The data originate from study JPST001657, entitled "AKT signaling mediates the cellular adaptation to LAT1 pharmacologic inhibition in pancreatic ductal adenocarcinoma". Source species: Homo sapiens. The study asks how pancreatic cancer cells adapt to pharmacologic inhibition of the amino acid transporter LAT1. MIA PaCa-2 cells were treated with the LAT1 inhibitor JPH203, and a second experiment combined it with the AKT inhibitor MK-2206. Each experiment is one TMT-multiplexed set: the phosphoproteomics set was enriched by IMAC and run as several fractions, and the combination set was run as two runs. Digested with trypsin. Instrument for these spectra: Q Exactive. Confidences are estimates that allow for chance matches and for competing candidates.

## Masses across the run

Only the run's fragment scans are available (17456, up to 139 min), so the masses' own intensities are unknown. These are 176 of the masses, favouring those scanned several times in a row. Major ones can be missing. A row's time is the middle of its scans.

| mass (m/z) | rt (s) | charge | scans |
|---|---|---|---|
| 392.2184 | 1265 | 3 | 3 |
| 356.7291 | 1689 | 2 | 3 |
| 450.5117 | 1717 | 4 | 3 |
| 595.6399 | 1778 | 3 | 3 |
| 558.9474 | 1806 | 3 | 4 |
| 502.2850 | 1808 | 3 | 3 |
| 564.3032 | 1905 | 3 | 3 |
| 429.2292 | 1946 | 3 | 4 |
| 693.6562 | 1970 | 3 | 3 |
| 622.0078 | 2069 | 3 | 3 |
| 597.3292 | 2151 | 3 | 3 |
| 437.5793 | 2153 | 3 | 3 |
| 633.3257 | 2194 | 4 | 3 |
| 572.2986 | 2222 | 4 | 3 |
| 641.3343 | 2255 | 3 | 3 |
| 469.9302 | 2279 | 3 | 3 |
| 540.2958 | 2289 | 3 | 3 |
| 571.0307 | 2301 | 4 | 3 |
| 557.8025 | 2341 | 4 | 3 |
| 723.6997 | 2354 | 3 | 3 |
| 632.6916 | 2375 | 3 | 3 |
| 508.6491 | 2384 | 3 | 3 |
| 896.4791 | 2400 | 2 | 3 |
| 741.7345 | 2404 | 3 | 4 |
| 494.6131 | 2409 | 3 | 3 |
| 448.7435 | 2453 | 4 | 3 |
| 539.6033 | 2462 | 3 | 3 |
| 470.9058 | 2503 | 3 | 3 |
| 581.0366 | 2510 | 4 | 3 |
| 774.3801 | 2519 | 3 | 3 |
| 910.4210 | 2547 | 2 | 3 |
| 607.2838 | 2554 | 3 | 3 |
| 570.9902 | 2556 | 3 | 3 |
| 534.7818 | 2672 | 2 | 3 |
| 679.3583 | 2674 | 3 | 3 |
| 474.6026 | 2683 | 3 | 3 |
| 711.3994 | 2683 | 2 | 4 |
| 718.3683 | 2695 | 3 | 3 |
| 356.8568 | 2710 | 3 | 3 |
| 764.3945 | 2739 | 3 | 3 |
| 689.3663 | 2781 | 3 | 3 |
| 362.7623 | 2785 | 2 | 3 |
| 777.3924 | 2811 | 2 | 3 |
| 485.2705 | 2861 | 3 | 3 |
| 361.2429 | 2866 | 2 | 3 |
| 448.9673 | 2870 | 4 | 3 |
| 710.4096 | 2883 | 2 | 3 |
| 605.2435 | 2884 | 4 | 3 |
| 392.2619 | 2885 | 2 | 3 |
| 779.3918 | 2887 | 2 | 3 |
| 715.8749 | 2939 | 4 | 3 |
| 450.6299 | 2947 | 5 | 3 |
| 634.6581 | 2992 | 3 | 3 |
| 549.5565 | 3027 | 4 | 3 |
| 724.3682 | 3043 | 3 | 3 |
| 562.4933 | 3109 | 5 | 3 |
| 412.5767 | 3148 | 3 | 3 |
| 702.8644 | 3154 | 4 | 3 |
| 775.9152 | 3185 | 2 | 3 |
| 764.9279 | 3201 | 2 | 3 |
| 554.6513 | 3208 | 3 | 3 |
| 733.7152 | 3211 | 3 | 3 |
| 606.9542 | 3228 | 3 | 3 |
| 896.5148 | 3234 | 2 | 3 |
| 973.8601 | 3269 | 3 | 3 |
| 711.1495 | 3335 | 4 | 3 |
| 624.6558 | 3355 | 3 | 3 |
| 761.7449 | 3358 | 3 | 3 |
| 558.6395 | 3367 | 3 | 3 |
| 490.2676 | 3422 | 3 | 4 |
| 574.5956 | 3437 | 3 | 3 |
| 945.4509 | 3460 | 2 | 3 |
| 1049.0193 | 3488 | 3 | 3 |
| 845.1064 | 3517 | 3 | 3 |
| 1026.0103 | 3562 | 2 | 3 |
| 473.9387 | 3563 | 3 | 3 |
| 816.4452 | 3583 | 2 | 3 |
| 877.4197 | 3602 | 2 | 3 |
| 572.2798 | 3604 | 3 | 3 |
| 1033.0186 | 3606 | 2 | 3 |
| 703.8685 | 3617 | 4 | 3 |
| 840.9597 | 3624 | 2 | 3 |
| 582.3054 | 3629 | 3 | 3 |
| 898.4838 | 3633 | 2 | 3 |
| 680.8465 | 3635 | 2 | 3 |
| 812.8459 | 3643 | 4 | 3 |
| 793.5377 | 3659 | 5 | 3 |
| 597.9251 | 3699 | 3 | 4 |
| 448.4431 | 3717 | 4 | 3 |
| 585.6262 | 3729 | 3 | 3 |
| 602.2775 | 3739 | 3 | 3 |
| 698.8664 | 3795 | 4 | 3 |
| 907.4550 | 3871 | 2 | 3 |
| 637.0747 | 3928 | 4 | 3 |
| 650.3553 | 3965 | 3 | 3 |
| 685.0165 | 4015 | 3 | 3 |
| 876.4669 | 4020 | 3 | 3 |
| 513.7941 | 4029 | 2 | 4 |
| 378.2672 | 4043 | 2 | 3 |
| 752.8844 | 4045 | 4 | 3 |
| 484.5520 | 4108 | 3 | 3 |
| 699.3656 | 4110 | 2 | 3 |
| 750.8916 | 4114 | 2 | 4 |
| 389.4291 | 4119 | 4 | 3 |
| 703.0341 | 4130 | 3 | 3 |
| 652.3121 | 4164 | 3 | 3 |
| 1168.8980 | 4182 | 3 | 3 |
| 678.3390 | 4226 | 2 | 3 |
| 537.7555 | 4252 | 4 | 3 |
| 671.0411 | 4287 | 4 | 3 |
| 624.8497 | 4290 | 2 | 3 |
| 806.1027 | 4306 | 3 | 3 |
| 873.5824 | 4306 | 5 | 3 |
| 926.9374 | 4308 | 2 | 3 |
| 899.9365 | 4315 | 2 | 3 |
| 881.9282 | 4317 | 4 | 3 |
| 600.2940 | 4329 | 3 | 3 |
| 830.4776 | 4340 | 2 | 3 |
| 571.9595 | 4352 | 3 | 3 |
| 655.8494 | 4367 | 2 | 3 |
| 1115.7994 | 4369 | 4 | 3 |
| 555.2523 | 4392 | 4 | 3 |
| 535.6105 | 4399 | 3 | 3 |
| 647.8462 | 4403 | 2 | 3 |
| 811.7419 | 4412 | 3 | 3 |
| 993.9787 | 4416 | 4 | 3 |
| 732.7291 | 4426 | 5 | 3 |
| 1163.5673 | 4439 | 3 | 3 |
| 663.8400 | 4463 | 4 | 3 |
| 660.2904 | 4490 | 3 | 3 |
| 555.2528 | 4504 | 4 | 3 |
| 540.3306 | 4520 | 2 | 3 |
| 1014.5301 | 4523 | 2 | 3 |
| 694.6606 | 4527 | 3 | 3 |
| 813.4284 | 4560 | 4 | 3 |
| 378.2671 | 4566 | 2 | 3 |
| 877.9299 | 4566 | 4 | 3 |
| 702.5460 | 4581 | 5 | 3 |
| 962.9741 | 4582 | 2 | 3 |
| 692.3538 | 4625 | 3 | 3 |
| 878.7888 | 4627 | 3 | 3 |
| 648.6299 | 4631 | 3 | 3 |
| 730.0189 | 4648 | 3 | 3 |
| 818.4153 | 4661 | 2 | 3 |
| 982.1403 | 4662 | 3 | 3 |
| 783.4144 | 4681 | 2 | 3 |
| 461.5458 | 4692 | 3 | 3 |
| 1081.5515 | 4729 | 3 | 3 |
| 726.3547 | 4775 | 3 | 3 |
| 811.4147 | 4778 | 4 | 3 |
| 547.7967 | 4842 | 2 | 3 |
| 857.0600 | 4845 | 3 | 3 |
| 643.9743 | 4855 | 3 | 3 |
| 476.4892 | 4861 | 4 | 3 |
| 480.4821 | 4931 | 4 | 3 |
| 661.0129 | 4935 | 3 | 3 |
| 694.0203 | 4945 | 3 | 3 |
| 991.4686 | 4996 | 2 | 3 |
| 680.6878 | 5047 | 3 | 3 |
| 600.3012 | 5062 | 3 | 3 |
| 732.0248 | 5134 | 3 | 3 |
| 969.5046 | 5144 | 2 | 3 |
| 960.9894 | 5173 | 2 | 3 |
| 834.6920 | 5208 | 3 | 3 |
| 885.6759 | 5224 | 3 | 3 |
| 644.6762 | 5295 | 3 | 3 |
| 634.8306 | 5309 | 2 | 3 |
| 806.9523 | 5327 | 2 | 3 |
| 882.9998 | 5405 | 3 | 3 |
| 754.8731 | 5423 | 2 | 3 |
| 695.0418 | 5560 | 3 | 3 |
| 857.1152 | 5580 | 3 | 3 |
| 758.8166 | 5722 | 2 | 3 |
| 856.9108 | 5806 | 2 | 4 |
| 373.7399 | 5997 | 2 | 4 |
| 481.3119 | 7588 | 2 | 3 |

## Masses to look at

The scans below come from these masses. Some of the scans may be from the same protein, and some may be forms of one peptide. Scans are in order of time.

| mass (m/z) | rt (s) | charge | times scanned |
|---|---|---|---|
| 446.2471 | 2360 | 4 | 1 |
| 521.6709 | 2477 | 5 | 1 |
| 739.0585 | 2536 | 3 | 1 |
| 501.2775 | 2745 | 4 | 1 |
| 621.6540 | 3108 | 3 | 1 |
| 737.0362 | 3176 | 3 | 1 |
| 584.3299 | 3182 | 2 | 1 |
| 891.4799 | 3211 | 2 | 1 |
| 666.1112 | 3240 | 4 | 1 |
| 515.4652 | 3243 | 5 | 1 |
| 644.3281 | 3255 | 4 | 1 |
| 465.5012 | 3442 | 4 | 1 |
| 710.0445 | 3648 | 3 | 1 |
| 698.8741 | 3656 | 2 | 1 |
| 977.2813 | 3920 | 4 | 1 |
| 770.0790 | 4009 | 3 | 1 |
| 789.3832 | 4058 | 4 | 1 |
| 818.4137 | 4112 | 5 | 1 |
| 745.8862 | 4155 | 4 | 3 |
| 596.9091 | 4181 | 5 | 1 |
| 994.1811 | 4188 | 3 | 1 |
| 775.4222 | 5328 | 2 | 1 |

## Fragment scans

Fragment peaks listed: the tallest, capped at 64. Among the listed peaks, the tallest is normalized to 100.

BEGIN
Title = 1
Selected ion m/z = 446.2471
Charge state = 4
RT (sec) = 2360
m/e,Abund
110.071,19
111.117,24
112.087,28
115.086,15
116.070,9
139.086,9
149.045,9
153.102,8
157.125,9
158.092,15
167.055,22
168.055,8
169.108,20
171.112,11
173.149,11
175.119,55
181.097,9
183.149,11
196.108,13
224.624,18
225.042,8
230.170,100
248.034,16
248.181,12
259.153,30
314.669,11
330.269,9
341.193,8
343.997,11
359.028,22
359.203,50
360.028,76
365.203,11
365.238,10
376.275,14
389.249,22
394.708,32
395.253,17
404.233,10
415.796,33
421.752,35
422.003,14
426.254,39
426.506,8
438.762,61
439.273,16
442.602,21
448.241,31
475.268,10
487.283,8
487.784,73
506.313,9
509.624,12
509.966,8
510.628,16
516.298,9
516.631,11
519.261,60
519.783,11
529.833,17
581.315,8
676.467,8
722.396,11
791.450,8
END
Peptide matches:
1. [+229.1629]-SSDK[+229.1629]PIRT[+79.9663]PSR 98%
Marked peaks: 112.087 [imm R-NH3], 158.092 [y1-NH3], 175.119 [y1], 230.170 [whole tag], 341.193 [y3-H2O], 359.203 [y3], 404.233 [b2], 421.752 [parent-H3PO4^4], 422.003 [parent-H3PO4^4 13C], 438.762 [b4^2], 519.261 [b3]

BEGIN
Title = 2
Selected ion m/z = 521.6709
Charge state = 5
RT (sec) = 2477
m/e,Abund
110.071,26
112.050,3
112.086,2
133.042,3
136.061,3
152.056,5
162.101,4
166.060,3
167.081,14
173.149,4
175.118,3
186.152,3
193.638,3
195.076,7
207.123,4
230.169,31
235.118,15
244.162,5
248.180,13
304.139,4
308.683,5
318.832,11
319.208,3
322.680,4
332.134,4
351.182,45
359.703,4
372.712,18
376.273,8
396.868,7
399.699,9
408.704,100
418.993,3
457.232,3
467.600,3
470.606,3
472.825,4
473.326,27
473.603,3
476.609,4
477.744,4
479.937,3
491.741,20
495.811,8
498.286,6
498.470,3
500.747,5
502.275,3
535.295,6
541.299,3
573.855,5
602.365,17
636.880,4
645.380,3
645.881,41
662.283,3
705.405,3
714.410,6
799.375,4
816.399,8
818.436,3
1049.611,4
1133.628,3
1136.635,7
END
Peptide matches:
1. [+229.1629]-REEGDPS[+79.9663]PHSGGVC[+57.0215]K[+229.1629]PK[+229.1629] 85%
2. [+229.1629]-REEGDPSPHS[+79.9663]GGVC[+57.0215]K[+229.1629]PK[+229.1629] 15%
The peaks do not settle the modification site.
Marked peaks, assuming the first: 110.071 [imm H], 112.086 [imm R-NH3], 133.042 [imm C(cam)], 193.638 [b1^2], 207.123 [int. PH-CO], 230.169 [whole tag], 235.118 [int. PH], 322.680 [b3^2], 376.273 [y1], 399.699 [b5-H2O^2], 408.704 [b5^2], 457.232 [b6^2], 473.326 [y2], 476.609 [y9^3], 491.741 [b7-H3PO4^2], 495.811 [y4^2], 498.286 [b2-NH3], 573.855 [y6^2], 602.365 [y7^2], 636.880 [y8-H2O^2], 645.881 [y8^2], 705.405 [y9-H2O^2], 714.410 [y9^2], 799.375 [b5-NH3], 816.399 [b5]

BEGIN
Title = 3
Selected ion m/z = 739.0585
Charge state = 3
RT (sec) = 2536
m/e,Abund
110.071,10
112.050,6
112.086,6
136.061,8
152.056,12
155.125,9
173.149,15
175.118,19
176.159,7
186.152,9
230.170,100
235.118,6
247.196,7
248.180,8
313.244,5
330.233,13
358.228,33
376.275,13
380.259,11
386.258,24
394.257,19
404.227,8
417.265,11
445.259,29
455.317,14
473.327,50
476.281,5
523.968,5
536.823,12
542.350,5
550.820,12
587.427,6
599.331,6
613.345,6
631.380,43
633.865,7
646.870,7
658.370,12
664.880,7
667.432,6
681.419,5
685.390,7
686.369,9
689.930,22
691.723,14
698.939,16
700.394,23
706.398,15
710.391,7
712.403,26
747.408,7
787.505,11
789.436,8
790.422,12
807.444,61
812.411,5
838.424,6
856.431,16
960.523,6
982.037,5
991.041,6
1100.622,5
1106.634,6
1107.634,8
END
Peptide matches:
1. [+229.1629]-QSPGSTS[+79.9663]PK[+229.1629]PPHTLSR 80%
2. [+229.1629]-QSPGST[+79.9663]SPK[+229.1629]PPHTLSR 10%
3. [+229.1629]-QSPGS[+79.9663]TSPK[+229.1629]PPHTLSR 5%
The peaks do not settle the modification site.
Marked peaks, assuming the first: 110.071 [imm H], 112.086 [imm R-NH3], 175.118 [y1], 230.170 [whole tag], 330.233 [a1], 358.228 [b1], 404.227 [y7^2], 417.265 [a2], 445.259 [b2], 476.281 [y4], 599.331 [b4], 613.345 [y5], 631.380 [y9^2], 658.370 [a5], 686.369 [b5], 706.398 [parent-H3PO4^3], 710.391 [y6], 789.436 [y7-H2O], 790.422 [y7-NH3], 807.444 [y7], 856.431 [b7-H3PO4]

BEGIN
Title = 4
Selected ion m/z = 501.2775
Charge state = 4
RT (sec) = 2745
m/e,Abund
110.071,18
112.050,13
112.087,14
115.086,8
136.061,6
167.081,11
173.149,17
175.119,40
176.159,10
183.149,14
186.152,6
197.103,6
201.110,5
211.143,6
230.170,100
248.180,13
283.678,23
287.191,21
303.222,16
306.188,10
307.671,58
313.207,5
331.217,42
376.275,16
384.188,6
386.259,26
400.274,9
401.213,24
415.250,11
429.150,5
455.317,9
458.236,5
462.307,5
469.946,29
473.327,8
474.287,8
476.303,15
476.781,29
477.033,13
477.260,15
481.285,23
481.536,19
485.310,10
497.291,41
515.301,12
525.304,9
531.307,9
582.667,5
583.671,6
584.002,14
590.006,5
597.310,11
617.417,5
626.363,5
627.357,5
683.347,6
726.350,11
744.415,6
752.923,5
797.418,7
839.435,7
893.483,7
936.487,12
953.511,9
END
Peptide matches:
1. [+229.1629]-TPS[+79.9663]PK[+229.1629]PLEGRPER 98%
Marked peaks: 112.087 [imm R-NH3], 175.119 [y1], 183.149 [int. PL-CO], 201.110 [y3^2], 211.143 [int. PL], 230.170 [whole tag], 303.222 [a1], 307.671 [y5^2], 331.217 [b1], 384.188 [y3-NH3], 400.274 [a2], 401.213 [y3], 455.317 [int. PK[+229.1629]], 469.946 [y10^3], 476.303 [b5-H3PO4^2], 476.781 [parent-H3PO4^4], 477.033 [parent-H3PO4^4 13C], 477.260 [y8^2], 497.291 [b3-H3PO4], 597.310 [y5-NH3], 726.350 [y6-NH3], 839.435 [y7-NH3], 936.487 [y8-NH3], 953.511 [y8]

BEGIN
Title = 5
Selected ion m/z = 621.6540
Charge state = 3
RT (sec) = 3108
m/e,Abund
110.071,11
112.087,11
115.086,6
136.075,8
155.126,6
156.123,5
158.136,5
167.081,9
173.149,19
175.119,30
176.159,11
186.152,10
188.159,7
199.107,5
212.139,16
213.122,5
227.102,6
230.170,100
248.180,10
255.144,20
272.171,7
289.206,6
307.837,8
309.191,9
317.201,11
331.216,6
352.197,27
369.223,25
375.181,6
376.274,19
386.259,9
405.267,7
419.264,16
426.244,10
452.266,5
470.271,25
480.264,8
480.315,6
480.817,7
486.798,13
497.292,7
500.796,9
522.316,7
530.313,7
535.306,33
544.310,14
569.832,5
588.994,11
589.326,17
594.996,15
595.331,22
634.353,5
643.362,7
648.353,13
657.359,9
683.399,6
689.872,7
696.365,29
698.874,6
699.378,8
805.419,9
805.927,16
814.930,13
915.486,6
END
Peptide matches:
1. [+229.1629]-SYK[+229.1629]YS[+79.9663]PETPPR 99%
Marked peaks: 112.087 [imm R-NH3], 136.075 [imm Y], 175.119 [y1], 230.170 [whole tag], 255.144 [y2-NH3], 272.171 [y2], 289.206 [a1], 317.201 [b1], 352.197 [y3-NH3], 369.223 [y3], 419.264 [b3^2], 452.266 [a2], 470.271 [y4], 480.264 [b2], 500.796 [b4^2], 535.306 [b5-H3PO4^2], 588.994 [parent-H3PO4^3], 589.326 [parent-H3PO4^3 13C], 643.362 [y9-H3PO4^2], 648.353 [b7-H3PO4^2], 696.365 [y6], 698.874 [b8-H3PO4^2], 699.378 [b8-H3PO4^2 13C]

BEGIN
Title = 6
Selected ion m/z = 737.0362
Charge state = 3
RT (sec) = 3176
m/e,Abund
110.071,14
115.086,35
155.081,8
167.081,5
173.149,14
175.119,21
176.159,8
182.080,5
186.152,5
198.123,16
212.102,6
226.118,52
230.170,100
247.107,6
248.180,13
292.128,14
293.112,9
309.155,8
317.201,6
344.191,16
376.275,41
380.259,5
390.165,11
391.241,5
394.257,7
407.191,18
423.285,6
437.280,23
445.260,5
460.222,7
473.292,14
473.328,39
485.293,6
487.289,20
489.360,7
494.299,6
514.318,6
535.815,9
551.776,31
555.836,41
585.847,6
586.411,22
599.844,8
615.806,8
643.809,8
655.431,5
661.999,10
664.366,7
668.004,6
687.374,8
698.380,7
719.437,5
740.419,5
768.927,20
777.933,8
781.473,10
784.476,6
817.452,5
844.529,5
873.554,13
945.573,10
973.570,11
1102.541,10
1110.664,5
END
Peptide matches:
1. [+229.1629]-SQAK[+229.1629]PGT[+79.9663]PGGTGGPAPQY 90%
Marked peaks: 182.080 [y1], 230.170 [whole tag], 292.128 [y2-H2O], 293.112 [y2-NH3], 317.201 [b1], 390.165 [y3-NH3], 407.191 [y3], 437.280 [b4^2], 445.260 [b2], 514.318 [b6^2], 555.836 [b7-H3PO4^2], 740.419 [b12-H3PO4^2], 768.927 [b13-H3PO4^2], 817.452 [b14-H3PO4^2], 873.554 [b4], 1110.664 [b7-H3PO4]

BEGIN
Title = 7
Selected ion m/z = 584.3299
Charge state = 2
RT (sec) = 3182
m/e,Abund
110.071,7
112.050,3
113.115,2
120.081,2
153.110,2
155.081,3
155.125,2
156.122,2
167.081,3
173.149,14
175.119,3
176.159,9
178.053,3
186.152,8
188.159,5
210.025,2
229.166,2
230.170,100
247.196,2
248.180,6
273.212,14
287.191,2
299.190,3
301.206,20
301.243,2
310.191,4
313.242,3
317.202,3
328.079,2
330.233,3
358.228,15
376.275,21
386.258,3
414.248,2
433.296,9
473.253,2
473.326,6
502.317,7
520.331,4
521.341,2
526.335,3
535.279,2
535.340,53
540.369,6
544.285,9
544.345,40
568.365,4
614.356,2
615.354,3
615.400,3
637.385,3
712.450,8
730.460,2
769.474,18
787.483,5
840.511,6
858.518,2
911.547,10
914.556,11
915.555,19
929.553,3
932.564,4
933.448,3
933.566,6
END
Peptide matches:
1. [+229.1629]-AGPLS[+79.9663]GK[+229.1629] 99%
Marked peaks: 230.170 [whole tag], 273.212 [a1], 301.206 [b1], 330.233 [a2], 358.228 [b2], 376.275 [y1], 433.296 [y2], 502.317 [y3-H3PO4], 535.340 [parent-H3PO4^2], 540.369 [a4], 568.365 [b4], 615.400 [y4-H3PO4], 637.385 [b5-H3PO4], 712.450 [y5-H3PO4], 769.474 [y6-H3PO4]

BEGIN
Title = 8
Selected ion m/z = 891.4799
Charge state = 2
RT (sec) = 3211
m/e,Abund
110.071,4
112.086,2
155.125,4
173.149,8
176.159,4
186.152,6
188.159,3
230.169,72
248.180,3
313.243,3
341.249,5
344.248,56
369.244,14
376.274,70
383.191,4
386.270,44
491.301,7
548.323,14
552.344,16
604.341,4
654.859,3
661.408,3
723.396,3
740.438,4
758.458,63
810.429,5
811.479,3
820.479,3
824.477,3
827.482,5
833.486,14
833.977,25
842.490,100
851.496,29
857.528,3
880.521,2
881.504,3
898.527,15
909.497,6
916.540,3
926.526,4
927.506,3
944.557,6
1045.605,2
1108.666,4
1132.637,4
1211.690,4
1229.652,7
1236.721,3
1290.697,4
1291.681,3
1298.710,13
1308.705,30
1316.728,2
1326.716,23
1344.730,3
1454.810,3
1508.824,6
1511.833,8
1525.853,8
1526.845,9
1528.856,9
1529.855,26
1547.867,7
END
Peptide matches:
1. [+229.1629]-RPS[+79.9663]STSVPLGDK[+229.1629] 95%
Marked peaks: 112.086 [imm R-NH3], 230.169 [whole tag], 376.274 [y1], 383.191 [int. PLGD], 386.270 [b1], 491.301 [y2], 548.323 [y3], 552.344 [b3-H3PO4], 654.859 [b11-H3PO4^2], 661.408 [y4], 758.458 [y5], 842.490 [parent-H3PO4^2], 857.528 [y6], 926.526 [b7-H3PO4], 944.557 [y7], 1045.605 [y8], 1132.637 [y9], 1298.710 [y11-H3PO4], 1308.705 [b11-H3PO4]

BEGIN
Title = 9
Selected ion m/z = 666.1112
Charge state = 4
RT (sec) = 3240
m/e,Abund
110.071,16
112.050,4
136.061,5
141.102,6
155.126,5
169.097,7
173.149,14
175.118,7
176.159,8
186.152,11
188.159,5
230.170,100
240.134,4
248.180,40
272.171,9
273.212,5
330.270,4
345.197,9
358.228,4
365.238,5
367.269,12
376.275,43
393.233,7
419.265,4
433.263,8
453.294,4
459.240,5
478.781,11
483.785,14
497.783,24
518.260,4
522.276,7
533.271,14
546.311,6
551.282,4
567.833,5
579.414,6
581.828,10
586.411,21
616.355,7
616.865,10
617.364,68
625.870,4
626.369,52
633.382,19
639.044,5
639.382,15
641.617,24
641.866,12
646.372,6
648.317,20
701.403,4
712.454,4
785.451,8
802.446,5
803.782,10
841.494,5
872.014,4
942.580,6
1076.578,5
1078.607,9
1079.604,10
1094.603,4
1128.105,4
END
Peptide matches:
1. [+229.1629]-DK[+229.1629]YEPAAVS[+79.9663]EQGDK[+229.1629]K[+229.1629] 99%
Marked peaks: 230.170 [whole tag], 240.134 [int. PAA], 345.197 [b1], 367.269 [y2^2], 376.275 [y1], 433.263 [b3^2], 453.294 [y4^2], 497.783 [b4^2], 546.311 [b5^2], 581.828 [b6^2], 616.355 [y7-H3PO4^2], 641.617 [parent-H3PO4^4], 641.866 [parent-H3PO4^4 13C], 785.451 [y11-H3PO4^2], 1094.603 [b14-H3PO4^2]

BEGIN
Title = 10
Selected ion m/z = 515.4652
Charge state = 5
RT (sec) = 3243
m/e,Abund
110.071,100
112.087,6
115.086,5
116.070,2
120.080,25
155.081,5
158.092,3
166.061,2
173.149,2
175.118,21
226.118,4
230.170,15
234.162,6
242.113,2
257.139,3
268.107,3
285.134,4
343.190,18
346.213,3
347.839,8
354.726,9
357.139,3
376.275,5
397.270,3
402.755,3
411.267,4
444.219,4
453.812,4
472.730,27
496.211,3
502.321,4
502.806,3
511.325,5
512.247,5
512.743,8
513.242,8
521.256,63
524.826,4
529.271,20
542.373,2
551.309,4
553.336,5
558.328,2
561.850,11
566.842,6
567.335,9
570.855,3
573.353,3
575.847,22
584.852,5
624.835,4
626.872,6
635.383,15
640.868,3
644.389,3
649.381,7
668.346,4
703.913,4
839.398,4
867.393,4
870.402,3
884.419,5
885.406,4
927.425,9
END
Peptide matches:
1. [+229.1629]-RRPS[+79.9663]LLSEFHPGSDRPQER 98%
Marked peaks: 110.071 [imm H], 112.087 [imm R-NH3], 120.080 [imm F], 155.081 [int. PG], 158.092 [y1-NH3], 175.118 [y1], 226.118 [int. PQ], 230.170 [whole tag], 242.113 [int. PGS], 257.139 [int. FH-CO], 285.134 [int. FH], 343.190 [y5^2], 347.839 [y9^3], 354.726 [b4-H3PO4^2], 357.139 [int. PGSD], 411.267 [b5-H3PO4^2], 444.219 [y7^2], 472.730 [y8^2], 511.325 [b7-H3PO4^2], 512.247 [y4-NH3], 512.743 [y9-NH3^2], 513.242 [int. PGSDR], 521.256 [y9^2], 529.271 [y4], 542.373 [b2], 551.309 [b7-H2O^2], 575.847 [b8-H3PO4^2], 624.835 [b8^2], 649.381 [b9-H3PO4^2], 668.346 [y5-NH3], 870.402 [y7-NH3], 927.425 [y8-NH3]

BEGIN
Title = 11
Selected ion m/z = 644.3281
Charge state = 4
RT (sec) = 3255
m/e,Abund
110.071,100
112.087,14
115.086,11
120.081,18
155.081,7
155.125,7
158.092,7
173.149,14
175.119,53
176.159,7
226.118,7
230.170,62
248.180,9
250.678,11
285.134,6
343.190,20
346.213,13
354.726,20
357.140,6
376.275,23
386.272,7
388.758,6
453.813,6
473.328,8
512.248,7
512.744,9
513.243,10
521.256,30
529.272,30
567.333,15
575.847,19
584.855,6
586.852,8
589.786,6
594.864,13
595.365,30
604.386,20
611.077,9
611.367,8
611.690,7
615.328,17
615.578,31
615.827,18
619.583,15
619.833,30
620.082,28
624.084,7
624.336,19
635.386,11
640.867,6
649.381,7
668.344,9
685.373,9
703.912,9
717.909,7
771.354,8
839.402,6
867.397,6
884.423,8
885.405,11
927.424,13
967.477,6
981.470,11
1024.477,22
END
Peptide matches:
1. [+229.1629]-RRPS[+79.9663]LLSEFHPGSDRPQER picked at isotope +1 95%
Marked peaks: 110.071 [imm H], 112.087 [imm R-NH3], 120.081 [imm F], 155.081 [int. PG], 158.092 [y1-NH3], 175.119 [y1], 226.118 [int. PQ], 230.170 [whole tag], 285.134 [int. FH], 343.190 [y5^2], 354.726 [b4-H3PO4^2], 357.140 [int. PGSD], 386.272 [b1], 512.248 [y4-NH3], 512.744 [y9-NH3^2], 513.243 [int. PGSDR], 521.256 [y9^2], 529.272 [y4], 575.847 [b8-H3PO4^2], 589.786 [y10^2], 615.827 [b8-H2O^2], 619.583 [parent-H3PO4^4], 619.833 [parent-H3PO4^4 13C], 620.082 [parent-H3PO4^4 13C2], 649.381 [b9-H3PO4^2], 668.344 [y5-NH3], 685.373 [y5], 717.909 [b10-H3PO4^2], 771.354 [y13^2], 927.424 [y8-NH3], 967.477 [y17-H3PO4^2], 1024.477 [y9-NH3]

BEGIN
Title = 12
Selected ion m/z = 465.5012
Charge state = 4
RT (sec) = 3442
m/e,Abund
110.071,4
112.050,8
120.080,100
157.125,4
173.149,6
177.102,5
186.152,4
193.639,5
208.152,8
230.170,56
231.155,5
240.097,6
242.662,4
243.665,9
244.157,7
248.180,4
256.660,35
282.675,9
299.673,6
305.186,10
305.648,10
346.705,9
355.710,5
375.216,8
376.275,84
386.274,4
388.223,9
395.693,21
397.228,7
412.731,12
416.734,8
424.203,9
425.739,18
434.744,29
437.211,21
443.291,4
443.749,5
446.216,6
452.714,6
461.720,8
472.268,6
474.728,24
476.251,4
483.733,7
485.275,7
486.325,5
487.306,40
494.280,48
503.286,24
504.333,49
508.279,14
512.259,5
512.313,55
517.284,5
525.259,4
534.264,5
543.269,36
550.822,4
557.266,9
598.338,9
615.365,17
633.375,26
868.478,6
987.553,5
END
Peptide matches:
1. [+229.1629]-RGS[+79.9663]PTTGFIEQK[+229.1629] 99%
Marked peaks: 120.080 [imm F], 193.639 [b1^2], 230.170 [whole tag], 244.157 [y2-NH3^2], 256.660 [b3-H3PO4^2], 305.186 [b4-H3PO4^2], 305.648 [b3^2], 355.710 [b5-H3PO4^2], 376.275 [y1], 386.274 [b1], 395.693 [b5-H2O^2], 434.744 [b7-H3PO4^2], 443.291 [b2], 446.216 [b6-H2O^2], 474.728 [b7-H2O^2], 483.733 [b7^2], 486.325 [y2-H2O], 487.306 [y2-NH3], 504.333 [y2], 508.279 [b8-H3PO4^2], 512.313 [b3-H3PO4], 557.266 [b8^2], 615.365 [y3-H2O], 633.375 [y3], 868.478 [b7-H3PO4]

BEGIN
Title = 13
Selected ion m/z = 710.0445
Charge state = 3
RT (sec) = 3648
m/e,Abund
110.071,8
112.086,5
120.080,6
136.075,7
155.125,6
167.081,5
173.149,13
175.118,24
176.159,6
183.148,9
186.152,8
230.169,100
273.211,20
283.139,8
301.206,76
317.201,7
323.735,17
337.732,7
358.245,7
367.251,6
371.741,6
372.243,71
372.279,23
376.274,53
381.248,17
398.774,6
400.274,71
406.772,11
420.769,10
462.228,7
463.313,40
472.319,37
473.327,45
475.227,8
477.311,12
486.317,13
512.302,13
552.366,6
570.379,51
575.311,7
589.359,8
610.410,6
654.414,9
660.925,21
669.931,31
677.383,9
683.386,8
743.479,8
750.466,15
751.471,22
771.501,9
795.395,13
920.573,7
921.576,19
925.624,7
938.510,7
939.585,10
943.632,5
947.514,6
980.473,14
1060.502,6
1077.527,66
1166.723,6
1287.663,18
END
Peptide matches:
1. [+229.1629]-SK[+229.1629]S[+79.9663]PIPGQGYLGTER 99%
Marked peaks: 112.086 [imm R-NH3], 136.075 [imm Y], 175.118 [y1], 230.169 [whole tag], 283.139 [int. PGQ], 317.201 [b1], 337.732 [b2^2], 372.243 [b3-H3PO4^2], 420.769 [b4-H3PO4^2], 462.228 [y4], 477.311 [b5-H3PO4^2], 575.311 [y5], 677.383 [parent-H3PO4^3], 743.479 [b3-H3PO4], 795.395 [y7], 938.510 [b4], 980.473 [y9], 1060.502 [y10-NH3], 1077.527 [y10], 1287.663 [y12]

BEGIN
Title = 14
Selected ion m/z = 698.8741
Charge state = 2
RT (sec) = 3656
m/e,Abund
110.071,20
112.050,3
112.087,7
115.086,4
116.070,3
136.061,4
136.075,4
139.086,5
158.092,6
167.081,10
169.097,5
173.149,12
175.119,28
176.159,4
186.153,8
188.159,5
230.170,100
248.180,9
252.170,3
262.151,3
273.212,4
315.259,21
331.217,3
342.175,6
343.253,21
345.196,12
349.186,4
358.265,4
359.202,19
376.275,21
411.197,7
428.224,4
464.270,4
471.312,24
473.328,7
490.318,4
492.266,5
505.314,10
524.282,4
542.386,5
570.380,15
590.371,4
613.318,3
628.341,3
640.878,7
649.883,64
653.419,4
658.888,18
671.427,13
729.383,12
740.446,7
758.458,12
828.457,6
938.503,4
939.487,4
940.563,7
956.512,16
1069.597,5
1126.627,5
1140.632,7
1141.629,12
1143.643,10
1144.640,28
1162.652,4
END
Peptide matches:
1. [+229.1629]-IQVTSLS[+79.9663]PSR 99%
Marked peaks: 112.087 [imm R-NH3], 158.092 [y1-NH3], 175.119 [y1], 230.170 [whole tag], 262.151 [y2], 315.259 [a1], 342.175 [y3-NH3], 343.253 [b1], 359.202 [y3], 428.224 [y4-H3PO4], 471.312 [b2], 542.386 [a3], 570.380 [b3], 628.341 [y6-H3PO4], 649.883 [parent-H3PO4^2], 653.419 [b4-H2O], 671.427 [b4], 729.383 [y7-H3PO4], 740.446 [b5-H2O], 758.458 [b5], 828.457 [y8-H3PO4], 940.563 [b7-H3PO4], 956.512 [y9-H3PO4]

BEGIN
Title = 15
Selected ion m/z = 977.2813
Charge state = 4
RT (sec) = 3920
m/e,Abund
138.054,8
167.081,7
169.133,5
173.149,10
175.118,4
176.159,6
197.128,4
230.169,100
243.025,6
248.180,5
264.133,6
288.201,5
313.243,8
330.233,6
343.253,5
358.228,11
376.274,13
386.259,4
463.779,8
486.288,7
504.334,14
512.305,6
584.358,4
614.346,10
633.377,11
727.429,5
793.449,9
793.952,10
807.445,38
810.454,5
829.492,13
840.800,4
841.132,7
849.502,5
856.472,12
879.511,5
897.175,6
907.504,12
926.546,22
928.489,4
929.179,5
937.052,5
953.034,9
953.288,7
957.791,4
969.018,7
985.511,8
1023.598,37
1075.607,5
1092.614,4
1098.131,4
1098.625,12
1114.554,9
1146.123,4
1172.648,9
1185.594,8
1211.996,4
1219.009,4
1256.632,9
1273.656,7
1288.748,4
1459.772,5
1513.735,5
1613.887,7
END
Peptide matches:
1. [+229.1629]-QQQLEEEAAK[+229.1629]PPEPEK[+229.1629]PVS[+79.9663]PPPVEQK[+229.1629] 99%
Marked peaks: 169.133 [int. PV-CO], 197.128 [int. PV], 230.169 [whole tag], 330.233 [a1], 358.228 [b1], 376.274 [y1], 463.779 [y6^2], 486.288 [b2], 504.334 [y2], 512.305 [y7^2], 584.358 [int. PEK[+229.1629]], 614.346 [b3], 633.377 [y3], 727.429 [b4], 807.445 [b10^2], 810.454 [int. PEPEK[+229.1629]], 829.492 [y5], 840.800 [b16^3], 841.132 [b16^3 13C], 856.472 [b5], 907.504 [int. PPEPEK[+229.1629]], 926.546 [y6], 969.018 [b13^2], 985.511 [b6], 1023.598 [y7], 1092.614 [y8-H3PO4], 1098.131 [y16-H3PO4^2], 1114.554 [b7], 1185.594 [b8], 1256.632 [b9], 1288.748 [y10-H3PO4], 1613.887 [b10]

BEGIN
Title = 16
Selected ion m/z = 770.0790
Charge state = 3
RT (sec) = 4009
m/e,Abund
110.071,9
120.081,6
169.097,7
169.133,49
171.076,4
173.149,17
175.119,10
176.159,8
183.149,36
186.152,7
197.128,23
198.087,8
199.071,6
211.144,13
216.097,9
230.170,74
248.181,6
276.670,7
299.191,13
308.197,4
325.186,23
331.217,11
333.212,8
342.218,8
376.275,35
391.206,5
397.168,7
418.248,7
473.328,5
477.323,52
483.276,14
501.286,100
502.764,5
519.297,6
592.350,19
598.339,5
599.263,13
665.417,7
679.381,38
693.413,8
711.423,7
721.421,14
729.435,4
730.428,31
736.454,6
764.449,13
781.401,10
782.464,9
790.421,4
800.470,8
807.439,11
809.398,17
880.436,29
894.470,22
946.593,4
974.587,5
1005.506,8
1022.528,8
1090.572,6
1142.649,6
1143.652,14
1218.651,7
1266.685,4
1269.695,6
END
Peptide matches:
1. [+229.1629]-TST[+79.9663]PLAPLPVQSQSDTK[+229.1629] 95%
Marked peaks: 169.097 [int. AP], 169.133 [int. PV-CO], 183.149 [int. PL-CO], 197.128 [int. PV], 198.087 [int. QS-H2O], 211.144 [int. PL], 216.097 [int. QS], 230.170 [whole tag], 308.197 [int. PLP], 325.186 [int. PVQ], 331.217 [b1], 376.275 [y1], 418.248 [b2], 477.323 [y2], 501.286 [b3-H3PO4], 502.764 [y7-H2O^2], 592.350 [y3], 598.339 [b4-H3PO4], 599.263 [b3], 679.381 [y4], 711.423 [b5-H3PO4], 781.401 [a5], 782.464 [b6-H3PO4], 790.421 [y5-NH3], 807.439 [y5], 809.398 [b5], 880.436 [b6], 894.470 [y6], 1005.506 [y7-NH3], 1022.528 [y7], 1090.572 [b8], 1218.651 [y9]

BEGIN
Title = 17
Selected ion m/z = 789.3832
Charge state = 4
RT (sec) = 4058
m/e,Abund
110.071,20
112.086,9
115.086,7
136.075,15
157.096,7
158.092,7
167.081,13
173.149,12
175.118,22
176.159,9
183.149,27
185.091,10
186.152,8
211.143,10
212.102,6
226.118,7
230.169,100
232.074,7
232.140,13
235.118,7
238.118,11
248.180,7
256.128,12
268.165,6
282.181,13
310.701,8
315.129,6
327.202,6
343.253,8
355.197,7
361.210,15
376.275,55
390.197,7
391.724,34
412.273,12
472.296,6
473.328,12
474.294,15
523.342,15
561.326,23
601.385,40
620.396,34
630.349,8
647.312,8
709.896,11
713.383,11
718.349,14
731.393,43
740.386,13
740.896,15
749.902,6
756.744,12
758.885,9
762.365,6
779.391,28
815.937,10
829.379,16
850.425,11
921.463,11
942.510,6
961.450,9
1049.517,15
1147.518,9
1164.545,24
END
Peptide matches:
1. [+229.1629]-MLSS[+79.9663]TPPTPIAC[+57.0215]APSAVN[+0.9840]QAAPHQQNR 85%
Marked peaks: 110.071 [imm H], 112.086 [imm R-NH3], 158.092 [y1-NH3], 175.118 [y1], 230.169 [whole tag], 238.118 [int. APS-H2O], 256.128 [int. APS], 282.181 [int. PIA], 315.129 [int. N[+0.9840]QA], 355.197 [int. PSAV], 361.210 [b1], 390.197 [y6^2], 474.294 [b2], 561.326 [b3], 630.349 [b4-H3PO4], 731.393 [b5-H3PO4], 762.365 [y6-NH3], 779.391 [y6], 829.379 [b5], 850.425 [y7], 921.463 [y8], 1049.517 [y9], 1147.518 [y10-NH3], 1164.545 [y10]

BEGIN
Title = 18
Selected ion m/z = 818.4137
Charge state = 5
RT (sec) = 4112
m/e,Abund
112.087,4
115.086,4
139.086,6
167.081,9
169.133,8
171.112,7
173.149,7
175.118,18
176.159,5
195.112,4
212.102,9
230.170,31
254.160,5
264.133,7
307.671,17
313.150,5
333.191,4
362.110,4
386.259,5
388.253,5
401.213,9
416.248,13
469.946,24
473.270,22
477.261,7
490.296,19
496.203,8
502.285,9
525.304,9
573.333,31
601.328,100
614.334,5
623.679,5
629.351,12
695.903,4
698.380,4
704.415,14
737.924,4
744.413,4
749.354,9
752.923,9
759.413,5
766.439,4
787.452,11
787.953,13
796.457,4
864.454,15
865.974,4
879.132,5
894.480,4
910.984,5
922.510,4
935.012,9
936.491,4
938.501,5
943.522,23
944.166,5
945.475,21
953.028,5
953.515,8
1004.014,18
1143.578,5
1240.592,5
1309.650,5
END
Peptide matches:
1. [+229.1629]-WGQPPS[+79.9663]PTPVPRPPDADPNTPS[+79.9663]PK[+229.1629]PLEGRPER 45%
2. [+229.1629]-WGQPPS[+79.9663]PTPVPRPPDADPNT[+79.9663]PSPK[+229.1629]PLEGRPER 30%
3. [+229.1629]-WGQPPSPT[+79.9663]PVPRPPDADPNTPS[+79.9663]PK[+229.1629]PLEGRPER 10%
4. [+229.1629]-WGQPPSPT[+79.9663]PVPRPPDADPNT[+79.9663]PSPK[+229.1629]PLEGRPER 5%
The peaks do not settle the modification site.
Marked peaks, assuming the first: 112.087 [imm R-NH3], 175.118 [y1], 195.112 [int. PP], 212.102 [int. PN], 230.170 [whole tag], 254.160 [int. PR], 307.671 [y5^2], 313.150 [int. PNT], 362.110 [int. PPS[+79.9663]], 388.253 [a1], 401.213 [y3], 416.248 [b1], 469.946 [y10^3], 473.270 [b2], 477.261 [y8^2], 496.203 [int. PPDAD], 573.333 [a3], 601.328 [b3], 614.334 [y5], 695.903 [y10-NH3^2], 698.380 [b4], 704.415 [y10^2], 787.452 [y12-H3PO4^2], 787.953 [y12-H3PO4^2 13C], 864.454 [b6-H3PO4], 910.984 [b15-H3PO4^2], 936.491 [y8-NH3], 943.522 [y15-H3PO4^2], 953.515 [y8], 1004.014 [b17-H3PO4^2], 1309.650 [y21-NH3^2]

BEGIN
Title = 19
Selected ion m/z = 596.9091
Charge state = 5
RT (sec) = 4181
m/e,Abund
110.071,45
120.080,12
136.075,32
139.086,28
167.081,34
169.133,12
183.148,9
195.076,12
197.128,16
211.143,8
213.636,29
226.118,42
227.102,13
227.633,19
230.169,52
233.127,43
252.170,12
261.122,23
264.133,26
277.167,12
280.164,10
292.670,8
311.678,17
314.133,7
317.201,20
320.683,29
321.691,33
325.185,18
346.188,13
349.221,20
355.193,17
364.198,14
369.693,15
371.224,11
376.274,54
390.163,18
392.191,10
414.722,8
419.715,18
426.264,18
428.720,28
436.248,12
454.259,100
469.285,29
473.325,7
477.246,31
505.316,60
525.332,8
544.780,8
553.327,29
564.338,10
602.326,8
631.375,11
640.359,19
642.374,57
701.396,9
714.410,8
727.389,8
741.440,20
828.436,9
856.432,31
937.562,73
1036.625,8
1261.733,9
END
Peptide matches:
1. [+229.1629]-SHVSSEPYEPIS[+79.9663]PPQVPVVHEK[+229.1629] 85%
2. [+229.1629]-SHVSSEPY[+79.9663]EPISPPQVPVVHEK[+229.1629] 10%
The peaks do not settle the modification site.
Marked peaks, assuming the first: 110.071 [imm H], 136.075 [imm Y], 169.133 [int. VP-CO], 183.148 [int. PI-CO], 197.128 [int. VP], 211.143 [int. PI], 226.118 [int. PQ], 227.102 [int. EP], 227.633 [b2^2], 230.169 [whole tag], 233.127 [int. PY-CO], 261.122 [int. PY], 277.167 [b3^2], 311.678 [b4-H2O^2], 314.133 [int. SEP], 317.201 [b1], 320.683 [b4^2], 321.691 [y3^2], 325.185 [int. PQV], 355.193 [b5-H2O^2], 364.198 [b5^2], 371.224 [y4^2], 376.274 [y1], 390.163 [int. EPY], 419.715 [b6-H2O^2], 426.264 [a2], 428.720 [b6^2], 436.248 [b2-H2O], 454.259 [b2], 469.285 [y6^2], 477.246 [b7^2], 505.316 [y2], 525.332 [a3], 553.327 [b3], 631.375 [y9^2], 640.359 [b4], 642.374 [y3], 714.410 [y11-H3PO4^2], 727.389 [b5], 741.440 [y4], 828.436 [a6], 856.432 [b6], 937.562 [y6], 1036.625 [y7], 1261.733 [y9]

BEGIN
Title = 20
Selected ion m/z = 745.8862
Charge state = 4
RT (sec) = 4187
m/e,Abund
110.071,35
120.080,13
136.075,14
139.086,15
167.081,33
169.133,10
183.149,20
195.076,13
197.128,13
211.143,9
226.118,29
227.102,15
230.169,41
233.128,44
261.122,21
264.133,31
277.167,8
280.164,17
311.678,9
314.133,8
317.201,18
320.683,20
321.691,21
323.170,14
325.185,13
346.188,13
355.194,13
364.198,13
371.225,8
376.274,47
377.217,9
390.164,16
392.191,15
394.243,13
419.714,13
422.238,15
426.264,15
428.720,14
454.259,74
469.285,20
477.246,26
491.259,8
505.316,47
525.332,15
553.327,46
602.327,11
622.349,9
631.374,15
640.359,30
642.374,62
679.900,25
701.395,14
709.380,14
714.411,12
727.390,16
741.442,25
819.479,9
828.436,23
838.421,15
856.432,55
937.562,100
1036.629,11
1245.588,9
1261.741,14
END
The same neutral mass as scan 19, in a different charge state and at about the same time. The peaks in common include that scan's y3^2, y4, y4^2, y6, y6^2, y7, y9 and y9^2.
Peptide matches:
1. [+229.1629]-SHVSSEPYEPIS[+79.9663]PPQVPVVHEK[+229.1629] 99%
Marked peaks: 110.071 [imm H], 136.075 [imm Y], 169.133 [int. VP-CO], 183.149 [int. PI-CO], 197.128 [int. VP], 211.143 [int. PI], 226.118 [int. PQ], 227.102 [int. EP], 230.169 [whole tag], 233.128 [int. PY-CO], 261.122 [int. PY], 277.167 [b3^2], 311.678 [b4-H2O^2], 314.133 [int. SEP], 317.201 [b1], 320.683 [b4^2], 321.691 [y3^2], 323.170 [int. PPQ], 325.185 [int. PQV], 355.194 [b5-H2O^2], 364.198 [b5^2], 371.225 [y4^2], 376.274 [y1], 390.164 [int. EPY], 419.714 [b6-H2O^2], 422.238 [int. PPQV], 426.264 [a2], 428.720 [b6^2], 454.259 [b2], 469.285 [y6^2], 477.246 [b7^2], 505.316 [y2], 525.332 [a3], 553.327 [b3], 622.349 [b4-H2O], 631.374 [y9^2], 640.359 [b4], 642.374 [y3], 679.900 [y10^2], 709.380 [b5-H2O], 714.411 [y11-H3PO4^2], 727.390 [b5], 741.442 [y4], 819.479 [y13-H3PO4^2], 828.436 [a6], 838.421 [b6-H2O], 856.432 [b6], 937.562 [y6], 1036.629 [y7], 1245.588 [b9], 1261.741 [y9]

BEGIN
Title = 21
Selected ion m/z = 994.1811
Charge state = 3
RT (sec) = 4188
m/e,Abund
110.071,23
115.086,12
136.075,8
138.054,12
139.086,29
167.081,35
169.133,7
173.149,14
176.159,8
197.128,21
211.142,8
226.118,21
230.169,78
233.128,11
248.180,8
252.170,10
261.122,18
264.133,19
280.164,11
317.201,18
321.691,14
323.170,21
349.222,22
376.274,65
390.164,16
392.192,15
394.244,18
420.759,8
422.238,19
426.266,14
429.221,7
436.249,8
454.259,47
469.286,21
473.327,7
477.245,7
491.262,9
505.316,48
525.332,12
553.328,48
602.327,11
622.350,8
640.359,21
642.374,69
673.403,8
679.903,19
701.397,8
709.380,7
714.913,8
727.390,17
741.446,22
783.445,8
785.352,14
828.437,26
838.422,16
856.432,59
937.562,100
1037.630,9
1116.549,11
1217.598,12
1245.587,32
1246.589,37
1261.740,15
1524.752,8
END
Same neutral mass as scan 20, at another charge and at about the same time. Recurring here: that scan's y2, y3, y3^2, y4, y6, y6^2, y9 and y10^2.
Peptide matches:
1. [+229.1629]-SHVSSEPYEPIS[+79.9663]PPQVPVVHEK[+229.1629] 99%
Marked peaks: 110.071 [imm H], 136.075 [imm Y], 169.133 [int. VP-CO], 197.128 [int. VP], 211.142 [int. PI], 226.118 [int. PQ], 230.169 [whole tag], 233.128 [int. PY-CO], 261.122 [int. PY], 317.201 [b1], 321.691 [y3^2], 323.170 [int. PPQ], 376.274 [y1], 390.164 [int. EPY], 420.759 [y5^2], 422.238 [int. PPQV], 426.266 [a2], 436.249 [b2-H2O], 454.259 [b2], 469.286 [y6^2], 477.245 [b7^2], 505.316 [y2], 525.332 [a3], 553.328 [b3], 622.350 [b4-H2O], 640.359 [b4], 642.374 [y3], 679.903 [y10^2], 709.380 [b5-H2O], 727.390 [b5], 741.446 [y4], 828.437 [a6], 838.422 [b6-H2O], 856.432 [b6], 937.562 [y6], 1116.549 [b8], 1217.598 [a9], 1245.587 [b9], 1246.589 [b9 13C], 1261.740 [y9], 1524.752 [b12-H3PO4]

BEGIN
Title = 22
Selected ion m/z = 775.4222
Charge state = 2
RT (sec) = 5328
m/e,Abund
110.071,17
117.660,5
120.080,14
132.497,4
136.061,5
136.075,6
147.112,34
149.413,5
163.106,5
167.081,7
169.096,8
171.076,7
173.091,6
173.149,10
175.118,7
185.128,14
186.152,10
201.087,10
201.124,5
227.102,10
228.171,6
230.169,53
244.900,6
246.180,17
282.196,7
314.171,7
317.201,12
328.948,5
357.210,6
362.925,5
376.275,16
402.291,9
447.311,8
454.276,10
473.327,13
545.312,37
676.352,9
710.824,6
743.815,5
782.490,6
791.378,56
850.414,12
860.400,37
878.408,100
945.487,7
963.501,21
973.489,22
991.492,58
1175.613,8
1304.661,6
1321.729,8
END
Peptide matches: not identified

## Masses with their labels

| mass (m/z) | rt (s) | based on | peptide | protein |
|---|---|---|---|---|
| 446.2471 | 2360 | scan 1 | [+229.1629]-SSDK[+229.1629]PIRT[+79.9663]PSR | SH3GL1 |
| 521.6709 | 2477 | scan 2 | [+229.1629]-REEGDPS[+79.9663]PHSGGVC[+57.0215]K[+229.1629]PK[+229.1629] (site uncertain) | NCOR1 |
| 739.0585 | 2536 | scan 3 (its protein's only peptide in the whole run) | [+229.1629]-QSPGSTS[+79.9663]PK[+229.1629]PPHTLSR (site uncertain) | RRP8 (rests on one peptide) |
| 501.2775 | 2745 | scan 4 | [+229.1629]-TPS[+79.9663]PK[+229.1629]PLEGRPER | CHD4 |
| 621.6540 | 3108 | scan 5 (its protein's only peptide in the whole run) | [+229.1629]-SYK[+229.1629]YS[+79.9663]PETPPR | RGPD5 (or a close relative) (rests on one peptide) |
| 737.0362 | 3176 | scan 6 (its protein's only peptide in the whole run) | [+229.1629]-SQAK[+229.1629]PGT[+79.9663]PGGTGGPAPQY | EPHB4 (rests on one peptide) |
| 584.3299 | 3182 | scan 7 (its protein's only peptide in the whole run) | [+229.1629]-AGPLS[+79.9663]GK[+229.1629] | DDX5 (rests on one peptide) |
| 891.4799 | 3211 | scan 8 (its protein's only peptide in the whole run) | [+229.1629]-RPS[+79.9663]STSVPLGDK[+229.1629] | NDE1 (rests on one peptide) |
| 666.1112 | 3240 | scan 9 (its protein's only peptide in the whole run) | [+229.1629]-DK[+229.1629]YEPAAVS[+79.9663]EQGDK[+229.1629]K[+229.1629] | ATP1A1 (rests on one peptide) |
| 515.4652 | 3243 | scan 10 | [+229.1629]-RRPS[+79.9663]LLSEFHPGSDRPQER | NCOR1 |
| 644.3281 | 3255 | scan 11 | [+229.1629]-RRPS[+79.9663]LLSEFHPGSDRPQER picked at isotope +1 | NCOR1 |
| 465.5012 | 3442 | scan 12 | [+229.1629]-RGS[+79.9663]PTTGFIEQK[+229.1629] | FAM83H |
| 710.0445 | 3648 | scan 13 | [+229.1629]-SK[+229.1629]S[+79.9663]PIPGQGYLGTER | NCOR1 |
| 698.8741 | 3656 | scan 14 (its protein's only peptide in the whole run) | [+229.1629]-IQVTSLS[+79.9663]PSR | CNTLN (rests on one peptide) |
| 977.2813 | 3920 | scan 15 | [+229.1629]-QQQLEEEAAK[+229.1629]PPEPEK[+229.1629]PVS[+79.9663]PPPVEQK[+229.1629] | NCOR1 |
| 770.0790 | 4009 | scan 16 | [+229.1629]-TST[+79.9663]PLAPLPVQSQSDTK[+229.1629] | MICAL3 |
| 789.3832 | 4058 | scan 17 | [+229.1629]-MLSS[+79.9663]TPPTPIAC[+57.0215]APSAVN[+0.9840]QAAPHQQNR | NCOR1 |
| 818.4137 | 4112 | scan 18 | [+229.1629]-WGQPPS[+79.9663]PTPVPRPPDADPNTPS[+79.9663]PK[+229.1629]PLEGRPER (site uncertain) | CHD4 |
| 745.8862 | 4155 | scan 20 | [+229.1629]-SHVSSEPYEPIS[+79.9663]PPQVPVVHEK[+229.1629] | NCOR1 |
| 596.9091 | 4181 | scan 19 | [+229.1629]-SHVSSEPYEPIS[+79.9663]PPQVPVVHEK[+229.1629] (site uncertain) | NCOR1 |
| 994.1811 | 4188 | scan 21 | [+229.1629]-SHVSSEPYEPIS[+79.9663]PPQVPVVHEK[+229.1629] | NCOR1 |
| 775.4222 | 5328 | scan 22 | unassigned | - |

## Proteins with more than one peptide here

- Scans 2, 10, 11, 13, 15, 17, 19, 20 and 21: 6 peptides of Nuclear receptor corepressor 1 (NCOR1, O75376). These scans cover residues 67-85, 206-231, 2140-2161, 2309-2325, 2335-2349 and 2392-2418 of its 2440 residues.
- Scans 4 and 18: 2 peptides of Chromodomain-helicase-DNA-binding protein 4 (CHD4, Q14839). These scans cover residues 510-541 of its 1912 residues.